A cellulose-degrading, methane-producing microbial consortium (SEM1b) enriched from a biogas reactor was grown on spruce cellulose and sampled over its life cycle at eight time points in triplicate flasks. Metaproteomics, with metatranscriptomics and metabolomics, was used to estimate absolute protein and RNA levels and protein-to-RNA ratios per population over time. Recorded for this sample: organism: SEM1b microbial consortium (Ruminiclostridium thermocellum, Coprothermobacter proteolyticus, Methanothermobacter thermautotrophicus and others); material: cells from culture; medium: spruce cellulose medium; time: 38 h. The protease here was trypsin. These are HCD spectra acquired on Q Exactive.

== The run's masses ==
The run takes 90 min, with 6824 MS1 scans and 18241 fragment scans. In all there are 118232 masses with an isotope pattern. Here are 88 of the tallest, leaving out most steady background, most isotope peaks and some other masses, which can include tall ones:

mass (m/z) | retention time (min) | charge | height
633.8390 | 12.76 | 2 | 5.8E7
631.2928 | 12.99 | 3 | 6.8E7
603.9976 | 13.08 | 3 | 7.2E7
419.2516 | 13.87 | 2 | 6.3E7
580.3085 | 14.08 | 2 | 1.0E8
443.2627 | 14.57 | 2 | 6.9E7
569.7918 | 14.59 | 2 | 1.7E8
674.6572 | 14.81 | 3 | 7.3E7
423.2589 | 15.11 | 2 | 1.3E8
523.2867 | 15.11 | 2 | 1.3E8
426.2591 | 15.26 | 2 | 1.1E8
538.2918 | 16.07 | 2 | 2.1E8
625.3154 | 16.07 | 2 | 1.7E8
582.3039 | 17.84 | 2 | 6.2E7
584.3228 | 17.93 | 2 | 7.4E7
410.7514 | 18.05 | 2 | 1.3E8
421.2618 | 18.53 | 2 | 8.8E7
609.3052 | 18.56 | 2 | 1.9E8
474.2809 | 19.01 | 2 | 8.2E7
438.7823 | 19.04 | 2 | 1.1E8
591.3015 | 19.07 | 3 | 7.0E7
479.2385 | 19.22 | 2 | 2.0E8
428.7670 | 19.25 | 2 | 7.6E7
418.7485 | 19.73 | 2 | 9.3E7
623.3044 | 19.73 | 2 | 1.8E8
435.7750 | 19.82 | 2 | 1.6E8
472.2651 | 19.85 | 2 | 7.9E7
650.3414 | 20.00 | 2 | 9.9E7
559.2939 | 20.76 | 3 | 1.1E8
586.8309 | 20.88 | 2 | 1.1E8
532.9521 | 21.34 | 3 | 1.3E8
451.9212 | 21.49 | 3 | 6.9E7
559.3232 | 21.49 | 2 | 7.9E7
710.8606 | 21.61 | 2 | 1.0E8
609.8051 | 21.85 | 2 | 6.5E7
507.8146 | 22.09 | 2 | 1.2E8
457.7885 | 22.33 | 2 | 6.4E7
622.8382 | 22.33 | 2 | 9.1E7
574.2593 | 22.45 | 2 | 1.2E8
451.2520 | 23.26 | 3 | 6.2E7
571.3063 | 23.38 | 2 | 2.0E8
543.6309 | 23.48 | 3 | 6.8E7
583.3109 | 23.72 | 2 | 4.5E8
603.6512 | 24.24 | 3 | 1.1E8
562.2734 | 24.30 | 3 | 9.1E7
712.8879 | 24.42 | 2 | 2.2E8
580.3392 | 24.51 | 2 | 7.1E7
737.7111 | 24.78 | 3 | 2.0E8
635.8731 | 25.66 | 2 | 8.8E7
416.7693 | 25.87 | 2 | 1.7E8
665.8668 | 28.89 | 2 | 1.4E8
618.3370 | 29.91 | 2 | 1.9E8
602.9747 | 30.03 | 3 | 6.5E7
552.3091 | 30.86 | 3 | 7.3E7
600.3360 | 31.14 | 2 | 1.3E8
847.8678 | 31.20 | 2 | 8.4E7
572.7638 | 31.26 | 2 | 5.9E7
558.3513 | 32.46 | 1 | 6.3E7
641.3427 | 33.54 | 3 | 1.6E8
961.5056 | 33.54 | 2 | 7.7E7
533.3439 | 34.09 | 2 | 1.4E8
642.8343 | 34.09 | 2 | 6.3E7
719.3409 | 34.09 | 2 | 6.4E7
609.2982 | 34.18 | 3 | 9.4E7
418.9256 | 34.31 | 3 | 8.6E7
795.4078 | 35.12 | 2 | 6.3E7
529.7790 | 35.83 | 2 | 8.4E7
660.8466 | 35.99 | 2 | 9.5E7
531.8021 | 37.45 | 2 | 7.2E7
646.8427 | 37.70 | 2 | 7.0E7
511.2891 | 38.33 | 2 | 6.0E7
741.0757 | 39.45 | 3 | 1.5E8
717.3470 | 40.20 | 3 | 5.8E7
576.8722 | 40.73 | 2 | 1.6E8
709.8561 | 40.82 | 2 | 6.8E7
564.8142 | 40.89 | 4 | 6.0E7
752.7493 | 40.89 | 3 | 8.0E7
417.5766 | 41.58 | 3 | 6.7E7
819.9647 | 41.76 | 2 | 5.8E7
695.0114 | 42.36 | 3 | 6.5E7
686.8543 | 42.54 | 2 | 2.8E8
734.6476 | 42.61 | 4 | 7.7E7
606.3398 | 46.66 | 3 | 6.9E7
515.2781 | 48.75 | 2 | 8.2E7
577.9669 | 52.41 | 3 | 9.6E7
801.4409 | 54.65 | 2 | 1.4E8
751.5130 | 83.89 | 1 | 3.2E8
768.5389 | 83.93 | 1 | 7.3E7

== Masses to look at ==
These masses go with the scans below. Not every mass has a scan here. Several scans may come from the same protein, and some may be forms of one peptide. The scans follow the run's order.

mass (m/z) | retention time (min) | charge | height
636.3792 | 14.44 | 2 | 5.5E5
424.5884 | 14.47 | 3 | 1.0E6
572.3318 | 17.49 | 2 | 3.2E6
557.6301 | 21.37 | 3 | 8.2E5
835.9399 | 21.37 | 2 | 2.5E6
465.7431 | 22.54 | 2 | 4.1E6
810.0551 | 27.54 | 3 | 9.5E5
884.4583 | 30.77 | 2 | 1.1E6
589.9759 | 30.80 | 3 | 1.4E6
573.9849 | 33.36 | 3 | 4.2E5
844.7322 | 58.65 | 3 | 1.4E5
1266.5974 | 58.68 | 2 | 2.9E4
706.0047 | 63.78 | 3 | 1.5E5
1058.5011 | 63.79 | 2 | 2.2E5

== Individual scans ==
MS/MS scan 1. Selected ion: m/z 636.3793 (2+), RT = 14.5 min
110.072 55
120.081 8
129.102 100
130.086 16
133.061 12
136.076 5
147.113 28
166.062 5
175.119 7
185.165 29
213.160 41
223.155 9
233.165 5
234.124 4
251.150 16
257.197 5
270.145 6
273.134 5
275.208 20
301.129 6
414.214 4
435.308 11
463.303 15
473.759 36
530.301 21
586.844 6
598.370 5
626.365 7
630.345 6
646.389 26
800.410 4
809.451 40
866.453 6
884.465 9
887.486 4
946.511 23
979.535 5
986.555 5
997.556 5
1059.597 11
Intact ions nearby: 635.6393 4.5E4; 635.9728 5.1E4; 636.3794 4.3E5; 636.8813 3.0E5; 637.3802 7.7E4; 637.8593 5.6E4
Top candidate: VLLHYGGGSIKK (prob. 99%)
From: Iron-containing alcohol dehydrogenase (Cthe_0101, A3DBL3, Acetivibrio thermocellus)
Annotated peaks:
110.072 55 imm. H
120.081 8 unknown
129.102 100 y(1)-18
130.086 16 y(1)-17
133.061 12 unknown
136.076 5 imm. Y
147.113 28 y(1)
166.062 5 unknown
175.119 7 unknown
185.165 29 a(2)
213.160 41 b(2)
223.155 9 int(LH-28)
233.165 5 unknown
234.124 4 unknown
251.150 16 int(LH)
257.197 5 y(2)-18
270.145 6 unknown
273.134 5 int(HY-28)
275.208 20 y(2)
301.129 6 int(HY)
414.214 4 int(LHY)
435.308 11 a(4)
463.303 15 b(4)
473.759 36 y(9)^2
530.301 21 y(10)^2
586.844 6 y(11)^2
598.370 5 a(5)
626.365 7 b(5)
630.345 6 unknown
646.389 26 y(7)
800.410 4 unknown
809.451 40 y(8)
866.453 6 b(9)-18
884.465 9 b(9)
887.486 4 unknown
946.511 23 y(9)
979.535 5 b(10)-18
986.555 5 unknown
997.556 5 b(10)
1059.597 11 y(10)

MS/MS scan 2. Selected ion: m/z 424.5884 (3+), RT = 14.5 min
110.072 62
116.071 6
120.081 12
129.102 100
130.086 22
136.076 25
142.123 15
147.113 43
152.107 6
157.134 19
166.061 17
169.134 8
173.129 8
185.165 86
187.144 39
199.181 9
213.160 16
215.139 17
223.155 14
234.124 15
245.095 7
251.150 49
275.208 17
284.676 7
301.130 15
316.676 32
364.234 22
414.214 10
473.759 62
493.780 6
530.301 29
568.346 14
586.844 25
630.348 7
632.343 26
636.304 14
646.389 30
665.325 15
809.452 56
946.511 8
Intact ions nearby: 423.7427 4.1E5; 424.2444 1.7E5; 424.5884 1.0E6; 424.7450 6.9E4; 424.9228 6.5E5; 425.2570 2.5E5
Same neutral mass as scan 1, in a different charge state and at about the same time. Recurring here: scan 1's y(1), y(2), y(7), y(8), y(9), y(9)^2, y(10)^2 and y(11)^2.
Top candidate: VLLHYGGGSIKK (prob. 99%)
From: Iron-containing alcohol dehydrogenase (Cthe_0101, A3DBL3, Acetivibrio thermocellus)
Annotated peaks:
110.072 62 imm. H
116.071 6 unknown
120.081 12 unknown
129.102 100 y(1)-18
130.086 22 y(1)-17
136.076 25 imm. Y
142.123 15 unknown
147.113 43 y(1)
152.107 6 unknown
157.134 19 unknown
166.061 17 unknown
169.134 8 unknown
173.129 8 unknown
185.165 86 a(2)
187.144 39 unknown
199.181 9 unknown
213.160 16 b(2)
215.139 17 unknown
223.155 14 int(LH-28)
234.124 15 unknown
245.095 7 unknown
251.150 49 int(LH)
275.208 17 y(2)
284.676 7 unknown
301.130 15 int(HY)
316.676 32 unknown
364.234 22 int(LLH)
414.214 10 int(LHY)
473.759 62 y(9)^2
493.780 6 unknown
530.301 29 y(10)^2
568.346 14 unknown
586.844 25 y(11)^2
630.348 7 unknown
632.343 26 unknown
636.304 14 unknown
646.389 30 y(7)
665.325 15 unknown
809.452 56 y(8)
946.511 8 y(9)

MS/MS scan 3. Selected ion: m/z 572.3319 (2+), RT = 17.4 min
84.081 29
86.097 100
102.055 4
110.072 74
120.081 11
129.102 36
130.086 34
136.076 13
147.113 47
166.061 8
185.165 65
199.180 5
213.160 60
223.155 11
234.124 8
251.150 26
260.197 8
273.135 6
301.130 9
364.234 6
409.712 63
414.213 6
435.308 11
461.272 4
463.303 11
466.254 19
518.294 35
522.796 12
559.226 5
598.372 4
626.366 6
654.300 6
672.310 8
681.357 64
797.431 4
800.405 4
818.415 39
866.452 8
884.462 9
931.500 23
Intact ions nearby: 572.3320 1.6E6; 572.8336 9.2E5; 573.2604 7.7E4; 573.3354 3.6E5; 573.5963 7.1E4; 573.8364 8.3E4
Against scan 2, this peptide measures about 128.09 Da lighter. The peaks in common include that scan's b(2) and y(1). Moved by the same mass, divided by the ion's charge: that scan's y(7) to 518.294 (y(6) here), y(8) to 681.357 (y(7) here), y(9) to 818.415 (y(8) here), y(9)^2 to 409.712 (y(8)^2 here), y(10)^2 to 466.254 (y(9)^2 here).
Top candidate: VLLHYGGGSIK (prob. 99%)
From: Iron-containing alcohol dehydrogenase (Cthe_0101, A3DBL3, Acetivibrio thermocellus)
Annotated peaks:
84.081 29 imm. K-17
86.097 100 imm. L/I
102.055 4 unknown
110.072 74 imm. H
120.081 11 unknown
129.102 36 y(1)-18
130.086 34 y(1)-17
136.076 13 imm. Y
147.113 47 y(1)
166.061 8 unknown
185.165 65 a(2)
199.180 5 unknown
213.160 60 b(2)
223.155 11 int(LH-28)
234.124 8 unknown
251.150 26 int(LH)
260.197 8 y(2)
273.135 6 int(HY-28)
301.130 9 int(HY)
364.234 6 int(LLH)
409.712 63 y(8)^2
414.213 6 int(LHY)
435.308 11 a(4)
461.272 4 y(5)
463.303 11 b(4)
466.254 19 y(9)^2
518.294 35 y(6)
522.796 12 y(10)^2
559.226 5 unknown
598.372 4 a(5)
626.366 6 b(5)
654.300 6 unknown
672.310 8 unknown
681.357 64 y(7)
797.431 4 b(8)
800.405 4 y(8)-18
818.415 39 y(8)
866.452 8 b(9)-18
884.462 9 b(9)
931.500 23 y(9)

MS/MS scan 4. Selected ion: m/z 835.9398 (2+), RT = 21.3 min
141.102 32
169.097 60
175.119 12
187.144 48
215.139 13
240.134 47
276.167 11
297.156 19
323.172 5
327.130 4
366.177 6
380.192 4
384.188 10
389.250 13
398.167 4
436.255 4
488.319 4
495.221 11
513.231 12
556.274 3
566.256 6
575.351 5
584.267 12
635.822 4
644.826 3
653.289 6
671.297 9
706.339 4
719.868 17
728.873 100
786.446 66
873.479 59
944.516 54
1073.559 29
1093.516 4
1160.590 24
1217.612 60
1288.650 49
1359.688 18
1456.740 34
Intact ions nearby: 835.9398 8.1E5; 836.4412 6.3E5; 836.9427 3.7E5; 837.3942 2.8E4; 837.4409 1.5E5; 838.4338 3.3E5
Top candidate: TIPAAGSEASPNSVITR (prob. 99%)
From: Iron-containing alcohol dehydrogenase (Cthe_0101, A3DBL3, Acetivibrio thermocellus)
Annotated peaks:
141.102 32 int(PA-28)
169.097 60 int(PA)
175.119 12 y(1)
187.144 48 a(2)
215.139 13 b(2)
240.134 47 int(PAA)
276.167 11 y(2)
297.156 19 int(PAAG)
323.172 5 unknown
327.130 4 unknown
366.177 6 unknown
380.192 4 unknown
384.188 10 int(PAAGS)
389.250 13 y(3)
398.167 4 unknown
436.255 4 b(5)-18
488.319 4 y(4)
495.221 11 unknown
513.231 12 int(PAAGSE)
556.274 3 unknown
566.256 6 unknown
575.351 5 y(5)
584.267 12 unknown
635.822 4 y(13)-18^2
644.826 3 y(13)^2
653.289 6 unknown
671.297 9 unknown
706.339 4 unknown
719.868 17 y(15)-18^2
728.873 100 y(15)^2
786.446 66 y(7)
873.479 59 y(8)
944.516 54 y(9)
1073.559 29 y(10)
1093.516 4 unknown
1160.590 24 y(11)
1217.612 60 y(12)
1288.650 49 y(13)
1359.688 18 y(14)
1456.740 34 y(15)

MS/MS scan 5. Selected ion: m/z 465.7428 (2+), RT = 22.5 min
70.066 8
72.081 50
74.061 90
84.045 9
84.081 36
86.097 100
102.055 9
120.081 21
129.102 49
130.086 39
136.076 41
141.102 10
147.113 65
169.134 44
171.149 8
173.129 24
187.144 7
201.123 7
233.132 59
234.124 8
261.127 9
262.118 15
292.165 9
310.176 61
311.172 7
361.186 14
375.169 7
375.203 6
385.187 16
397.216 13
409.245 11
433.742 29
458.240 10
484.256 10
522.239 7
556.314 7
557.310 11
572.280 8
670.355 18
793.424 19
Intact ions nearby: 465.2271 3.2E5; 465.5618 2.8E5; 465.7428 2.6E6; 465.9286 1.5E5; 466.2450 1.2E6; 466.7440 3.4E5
Top candidate: M(ox)INFVYK (prob. 99%)
From: Iron-containing alcohol dehydrogenase (Cthe_0101, A3DBL3, Acetivibrio thermocellus)
Annotated peaks:
70.066 8 unknown
72.081 50 imm. V
74.061 90 unknown
84.045 9 unknown
84.081 36 imm. K-17
86.097 100 imm. L/I
102.055 9 unknown
120.081 21 imm. F
129.102 49 y(1)-18
130.086 39 y(1)-17
136.076 41 imm. Y
141.102 10 unknown
147.113 65 y(1)
169.134 44 unknown
171.149 8 unknown
173.129 24 unknown
187.144 7 unknown
201.123 7 unknown
233.132 59 a(2)
234.124 8 int(NF-28)
261.127 9 b(2)
262.118 15 int(NF)
292.165 9 y(2)-18
310.176 61 y(2)
311.172 7 b(3)-64
361.186 14 int(NFV)
375.169 7 b(3)
375.203 6 int(INF)
385.187 16 unknown
397.216 13 unknown
409.245 11 y(3)
433.742 29 parent-64^2
458.240 10 b(4)-64
484.256 10 unknown
522.239 7 b(4)
556.314 7 y(4)
557.310 11 b(5)-64
572.280 8 unknown
670.355 18 y(5)
793.424 19 unknown

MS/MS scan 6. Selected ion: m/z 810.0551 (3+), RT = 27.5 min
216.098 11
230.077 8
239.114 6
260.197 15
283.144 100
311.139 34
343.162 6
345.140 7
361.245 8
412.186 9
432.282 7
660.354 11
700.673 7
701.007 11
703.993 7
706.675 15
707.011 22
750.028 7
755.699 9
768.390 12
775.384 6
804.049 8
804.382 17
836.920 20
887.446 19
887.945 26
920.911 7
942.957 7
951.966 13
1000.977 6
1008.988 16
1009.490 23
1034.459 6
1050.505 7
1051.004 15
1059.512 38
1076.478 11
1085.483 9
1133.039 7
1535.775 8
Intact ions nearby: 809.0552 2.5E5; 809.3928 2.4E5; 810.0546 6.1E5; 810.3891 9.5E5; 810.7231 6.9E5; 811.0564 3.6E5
Top candidate: YFTNETHTDLTDRLC(cam)EATLK (prob. 99%)
From: Iron-containing alcohol dehydrogenase (Cthe_0101, A3DBL3, Acetivibrio thermocellus)
Annotated peaks:
216.098 11 int(TN)
230.077 8 unknown
239.114 6 int(TH)
260.197 15 y(2)
283.144 100 a(2)
311.139 34 b(2)
343.162 6 unknown
345.140 7 int(TNE)
361.245 8 y(3)
412.186 9 b(3)
432.282 7 y(4)
660.354 11 y(11)^2
700.673 7 unknown
701.007 11 unknown
703.993 7 unknown
706.675 15 y(18)^3
707.011 22 y(18)^3 M+1
750.028 7 unknown
755.699 9 y(19)^3
768.390 12 y(13)^2
775.384 6 unknown
804.049 8 parent-18^3
804.382 17 parent-17^3
836.920 20 y(14)^2
887.446 19 y(15)^2
887.945 26 y(15)^2 M+1
920.911 7 unknown
942.957 7 y(16)-18^2
951.966 13 y(16)^2
1000.977 6 unknown
1008.988 16 y(17)^2
1009.490 23 y(17)^2 M+1
1034.459 6 b(17)^2
1050.505 7 y(18)-18^2
1051.004 15 y(18)-17^2
1059.512 38 y(18)^2
1076.478 11 b(18)-17^2
1085.483 9 unknown
1133.039 7 y(19)^2
1535.775 8 y(13)

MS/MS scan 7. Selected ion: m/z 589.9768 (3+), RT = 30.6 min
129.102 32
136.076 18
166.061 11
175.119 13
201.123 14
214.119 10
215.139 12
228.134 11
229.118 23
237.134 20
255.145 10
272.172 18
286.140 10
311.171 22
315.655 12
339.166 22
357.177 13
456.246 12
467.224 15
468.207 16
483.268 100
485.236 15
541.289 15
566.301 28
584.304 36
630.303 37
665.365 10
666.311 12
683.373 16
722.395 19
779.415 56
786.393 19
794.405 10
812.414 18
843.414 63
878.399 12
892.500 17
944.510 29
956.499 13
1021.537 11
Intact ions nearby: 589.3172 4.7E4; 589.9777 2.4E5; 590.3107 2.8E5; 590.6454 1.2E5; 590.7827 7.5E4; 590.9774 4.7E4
Top candidate: QAGVEVVELGGVM(ox)PNPR (prob. 99%)
From: Iron-containing alcohol dehydrogenase (Cthe_0101, A3DBL3, Acetivibrio thermocellus)
Annotated peaks:
129.102 32 unknown
136.076 18 unknown
166.061 11 unknown
175.119 13 y(1)
201.123 14 int(VE-28)
214.119 10 int(GGV)
215.139 12 unknown
228.134 11 int(AGV)
229.118 23 int(VE)
237.134 20 unknown
255.145 10 y(2)-17
272.172 18 y(2)
286.140 10 int(GVE)
311.171 22 unknown
315.655 12 y(5)^2
339.166 22 b(4)-17
357.177 13 int(AGVE)
456.246 12 unknown
467.224 15 b(5)-18
468.207 16 b(5)-17
483.268 100 y(4)
485.236 15 b(5)
541.289 15 unknown
566.301 28 y(5)-64
584.304 36 b(6)
630.303 37 y(5)
665.365 10 b(7)-18
666.311 12 unknown
683.373 16 b(7)
722.395 19 y(7)-64
779.415 56 y(8)-64
786.393 19 y(7)
794.405 10 b(8)-18
812.414 18 b(8)
843.414 63 y(8)
878.399 12 unknown
892.500 17 y(9)-64
944.510 29 unknown
956.499 13 y(9)
1021.537 11 b(11)-18

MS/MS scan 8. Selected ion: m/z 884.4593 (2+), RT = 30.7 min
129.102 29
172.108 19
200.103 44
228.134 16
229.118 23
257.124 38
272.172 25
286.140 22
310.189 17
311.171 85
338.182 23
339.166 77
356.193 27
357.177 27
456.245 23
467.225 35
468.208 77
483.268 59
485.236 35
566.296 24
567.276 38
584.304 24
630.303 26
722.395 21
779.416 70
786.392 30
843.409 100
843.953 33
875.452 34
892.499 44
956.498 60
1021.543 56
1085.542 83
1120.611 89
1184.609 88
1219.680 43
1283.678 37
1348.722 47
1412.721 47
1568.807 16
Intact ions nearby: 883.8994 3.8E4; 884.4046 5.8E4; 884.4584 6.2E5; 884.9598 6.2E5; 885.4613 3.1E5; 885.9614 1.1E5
Same neutral mass as scan 7, at another charge and at about the same time. The peaks in common include that scan's b(5), b(6), y(2), y(4), y(5), y(7), y(8) and y(9).
Top candidate: QAGVEVVELGGVM(ox)PNPR (prob. 99%)
From: Iron-containing alcohol dehydrogenase (Cthe_0101, A3DBL3, Acetivibrio thermocellus)
Annotated peaks:
129.102 29 unknown
172.108 19 a(2)
200.103 44 b(2)
228.134 16 int(AGV)
229.118 23 int(VE)
257.124 38 b(3)
272.172 25 y(2)
286.140 22 int(GVE)
310.189 17 unknown
311.171 85 unknown
338.182 23 b(4)-18
339.166 77 b(4)-17
356.193 27 b(4)
357.177 27 int(AGVE)
456.245 23 unknown
467.225 35 b(5)-18
468.208 77 b(5)-17
483.268 59 y(4)
485.236 35 b(5)
566.296 24 b(6)-18
567.276 38 b(6)-17
584.304 24 b(6)
630.303 26 y(5)
722.395 21 y(7)-64
779.416 70 y(8)-64
786.392 30 y(7)
843.409 100 y(8)
843.953 33 unknown
875.452 34 parent-18^2
892.499 44 y(9)-64
956.498 60 y(9)
1021.543 56 y(10)-64
1085.542 83 y(10)
1120.611 89 y(11)-64
1184.609 88 y(11)
1219.680 43 y(12)-64
1283.678 37 y(12)
1348.722 47 y(13)-64
1412.721 47 y(13)
1568.807 16 y(15)

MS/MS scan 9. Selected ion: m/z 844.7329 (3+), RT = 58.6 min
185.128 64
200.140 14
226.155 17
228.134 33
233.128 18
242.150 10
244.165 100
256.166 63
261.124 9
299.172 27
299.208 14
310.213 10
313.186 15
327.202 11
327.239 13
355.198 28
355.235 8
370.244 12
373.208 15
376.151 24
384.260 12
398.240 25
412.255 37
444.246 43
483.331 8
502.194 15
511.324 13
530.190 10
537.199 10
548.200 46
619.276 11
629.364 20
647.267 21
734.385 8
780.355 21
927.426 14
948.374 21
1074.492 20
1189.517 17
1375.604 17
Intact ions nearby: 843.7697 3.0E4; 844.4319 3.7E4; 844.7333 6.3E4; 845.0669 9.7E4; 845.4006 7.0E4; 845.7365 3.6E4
Top candidate: AIAVGVPYDGDVWDFFC(triox)GKAEPK (prob. 90%)
From: Iron-containing alcohol dehydrogenase (Cthe_0101, A3DBL3, Acetivibrio thermocellus)
Annotated peaks:
185.128 64 b(2)
200.140 14 int(KA)
226.155 17 y(2)-18
228.134 33 int(AVG)
233.128 18 int(PY-28)
242.150 10 unknown
244.165 100 y(2)
256.166 63 b(3)
261.124 9 int(PY)
299.172 27 unknown
299.208 14 unknown
310.213 10 unknown
313.186 15 unknown
327.202 11 int(AVGV)
327.239 13 a(4)
355.198 28 y(3)-18
355.235 8 b(4)
370.244 12 unknown
373.208 15 y(3)
376.151 24 int(PYD)
384.260 12 a(5)
398.240 25 unknown
412.255 37 b(5)
444.246 43 y(4)
483.331 8 a(6)
502.194 15 unknown
511.324 13 b(6)
530.190 10 unknown
537.199 10 unknown
548.200 46 int(PYDGD)
619.276 11 unknown
629.364 20 y(6)
647.267 21 int(PYDGDV)
734.385 8 unknown
780.355 21 y(7)
927.426 14 y(8)
948.374 21 unknown
1074.492 20 y(9)
1189.517 17 y(10)
1375.604 17 y(11)

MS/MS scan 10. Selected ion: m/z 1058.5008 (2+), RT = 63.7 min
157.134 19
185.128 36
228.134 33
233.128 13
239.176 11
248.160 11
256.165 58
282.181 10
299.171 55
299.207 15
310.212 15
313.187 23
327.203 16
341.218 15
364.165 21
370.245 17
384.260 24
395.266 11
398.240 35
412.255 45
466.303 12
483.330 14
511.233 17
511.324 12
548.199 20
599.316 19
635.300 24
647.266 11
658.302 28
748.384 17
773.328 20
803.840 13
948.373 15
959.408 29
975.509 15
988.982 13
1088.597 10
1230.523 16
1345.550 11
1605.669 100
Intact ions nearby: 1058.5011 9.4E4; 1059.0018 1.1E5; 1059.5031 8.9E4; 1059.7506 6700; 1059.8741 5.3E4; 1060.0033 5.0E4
Compared with scan 9, the neutral mass is about 416.19 Da lighter. Recurring here: that scan's b(2), b(3), b(5) and b(6). Moved by the same mass: that scan's y(7) to 364.165 (y(3) here), y(8) to 511.233 (y(4) here), y(9) to 658.302 (y(5) here), y(10) to 773.328 (y(6) here), y(11) to 959.408 (y(7) here).
Top candidate: AIAVGVPYDGDVWDFFC(cam)GK (prob. 99%)
From: Iron-containing alcohol dehydrogenase (Cthe_0101, A3DBL3, Acetivibrio thermocellus)
Annotated peaks:
157.134 19 a(2)
185.128 36 b(2)
228.134 33 int(AVG)
233.128 13 unknown
239.176 11 unknown
248.160 11 unknown
256.165 58 b(3)
282.181 10 unknown
299.171 55 unknown
299.207 15 unknown
310.212 15 unknown
313.187 23 unknown
327.203 16 int(AVGV)
341.218 15 int(IAVG)
364.165 21 y(3)
370.245 17 unknown
384.260 24 a(5)
395.266 11 unknown
398.240 35 unknown
412.255 45 b(5)
466.303 12 unknown
483.330 14 a(6)
511.233 17 y(4)
511.324 12 b(6)
548.199 20 int(PYDGD)
599.316 19 unknown
635.300 24 unknown
647.266 11 int(PYDGDV)
658.302 28 y(5)
748.384 17 unknown
773.328 20 y(6)
803.840 13 unknown
948.373 15 unknown
959.408 29 y(7)
975.509 15 unknown
988.982 13 unknown
1088.597 10 unknown
1230.523 16 y(10)
1345.550 11 y(11)
1605.669 100 y(13)

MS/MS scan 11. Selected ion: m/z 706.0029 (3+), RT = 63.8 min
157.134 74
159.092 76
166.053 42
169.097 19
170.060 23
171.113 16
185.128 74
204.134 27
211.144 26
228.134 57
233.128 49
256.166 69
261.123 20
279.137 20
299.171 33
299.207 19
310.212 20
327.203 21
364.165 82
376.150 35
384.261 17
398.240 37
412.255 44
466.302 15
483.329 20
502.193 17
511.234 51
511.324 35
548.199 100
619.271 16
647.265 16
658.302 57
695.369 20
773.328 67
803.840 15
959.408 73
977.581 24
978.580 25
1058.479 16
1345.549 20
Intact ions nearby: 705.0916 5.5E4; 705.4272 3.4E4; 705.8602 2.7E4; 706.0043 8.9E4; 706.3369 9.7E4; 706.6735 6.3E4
The same neutral mass as scan 10, in a different charge state and at about the same time. The peaks in common include that scan's b(5), b(6), y(3), y(4), y(5), y(6), y(7) and y(11).
Top candidate: AIAVGVPYDGDVWDFFC(cam)GK (prob. 99%)
From: Iron-containing alcohol dehydrogenase (Cthe_0101, A3DBL3, Acetivibrio thermocellus)
Annotated peaks:
157.134 74 a(2)
159.092 76 imm. W
166.053 42 unknown
169.097 19 unknown
170.060 23 unknown
171.113 16 int(AV)
185.128 74 b(2)
204.134 27 y(2)
211.144 26 unknown
228.134 57 int(AVG)
233.128 49 int(PY-28)
256.166 69 b(3)
261.123 20 int(PY)
279.137 20 unknown
299.171 33 unknown
299.207 19 unknown
310.212 20 unknown
327.203 21 int(AVGV)
364.165 82 y(3)
376.150 35 int(PYD)
384.261 17 a(5)
398.240 37 unknown
412.255 44 b(5)
466.302 15 unknown
483.329 20 a(6)
502.193 17 unknown
511.234 51 y(4)
511.324 35 b(6)
548.199 100 int(PYDGD)
619.271 16 unknown
647.265 16 int(PYDGDV)
658.302 57 y(5)
695.369 20 unknown
773.328 67 y(6)
803.840 15 unknown
959.408 73 y(7)
977.581 24 unknown
978.580 25 unknown
1058.479 16 y(8)
1345.549 20 y(11)

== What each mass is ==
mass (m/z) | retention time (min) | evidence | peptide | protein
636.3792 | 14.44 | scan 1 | VLLHYGGGSIKK | Iron-containing alcohol dehydrogenase (A3DBL3)
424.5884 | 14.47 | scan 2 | VLLHYGGGSIKK | Iron-containing alcohol dehydrogenase (A3DBL3)
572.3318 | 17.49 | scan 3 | VLLHYGGGSIK | Iron-containing alcohol dehydrogenase (A3DBL3)
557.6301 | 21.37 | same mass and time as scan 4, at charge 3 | TIPAAGSEASPNSVITR | Iron-containing alcohol dehydrogenase (A3DBL3)
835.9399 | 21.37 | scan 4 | TIPAAGSEASPNSVITR | Iron-containing alcohol dehydrogenase (A3DBL3)
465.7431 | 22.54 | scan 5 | M(ox)INFVYK | Iron-containing alcohol dehydrogenase (A3DBL3)
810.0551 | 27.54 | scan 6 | YFTNETHTDLTDRLC(cam)EATLK | Iron-containing alcohol dehydrogenase (A3DBL3)
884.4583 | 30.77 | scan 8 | QAGVEVVELGGVM(ox)PNPR | Iron-containing alcohol dehydrogenase (A3DBL3)
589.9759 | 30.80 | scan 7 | QAGVEVVELGGVM(ox)PNPR | Iron-containing alcohol dehydrogenase (A3DBL3)
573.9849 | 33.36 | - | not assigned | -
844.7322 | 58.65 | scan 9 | AIAVGVPYDGDVWDFFC(triox)GKAEPK | Iron-containing alcohol dehydrogenase (A3DBL3)
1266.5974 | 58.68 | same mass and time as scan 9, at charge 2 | AIAVGVPYDGDVWDFFC(triox)GKAEPK | Iron-containing alcohol dehydrogenase (A3DBL3)
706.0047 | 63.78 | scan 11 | AIAVGVPYDGDVWDFFC(cam)GK | Iron-containing alcohol dehydrogenase (A3DBL3)
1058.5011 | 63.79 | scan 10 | AIAVGVPYDGDVWDFFC(cam)GK | Iron-containing alcohol dehydrogenase (A3DBL3)

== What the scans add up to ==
- Scans 1, 2, 3, 4, 5, 6, 7, 8, 9, 10 and 11: 8 peptides of Iron-containing alcohol dehydrogenase (Cthe_0101, A3DBL3, Acetivibrio thermocellus). These scans cover residues 1-7, 33-44, 57-73, 106-128, 138-154 and 203-222 of its 389 residues.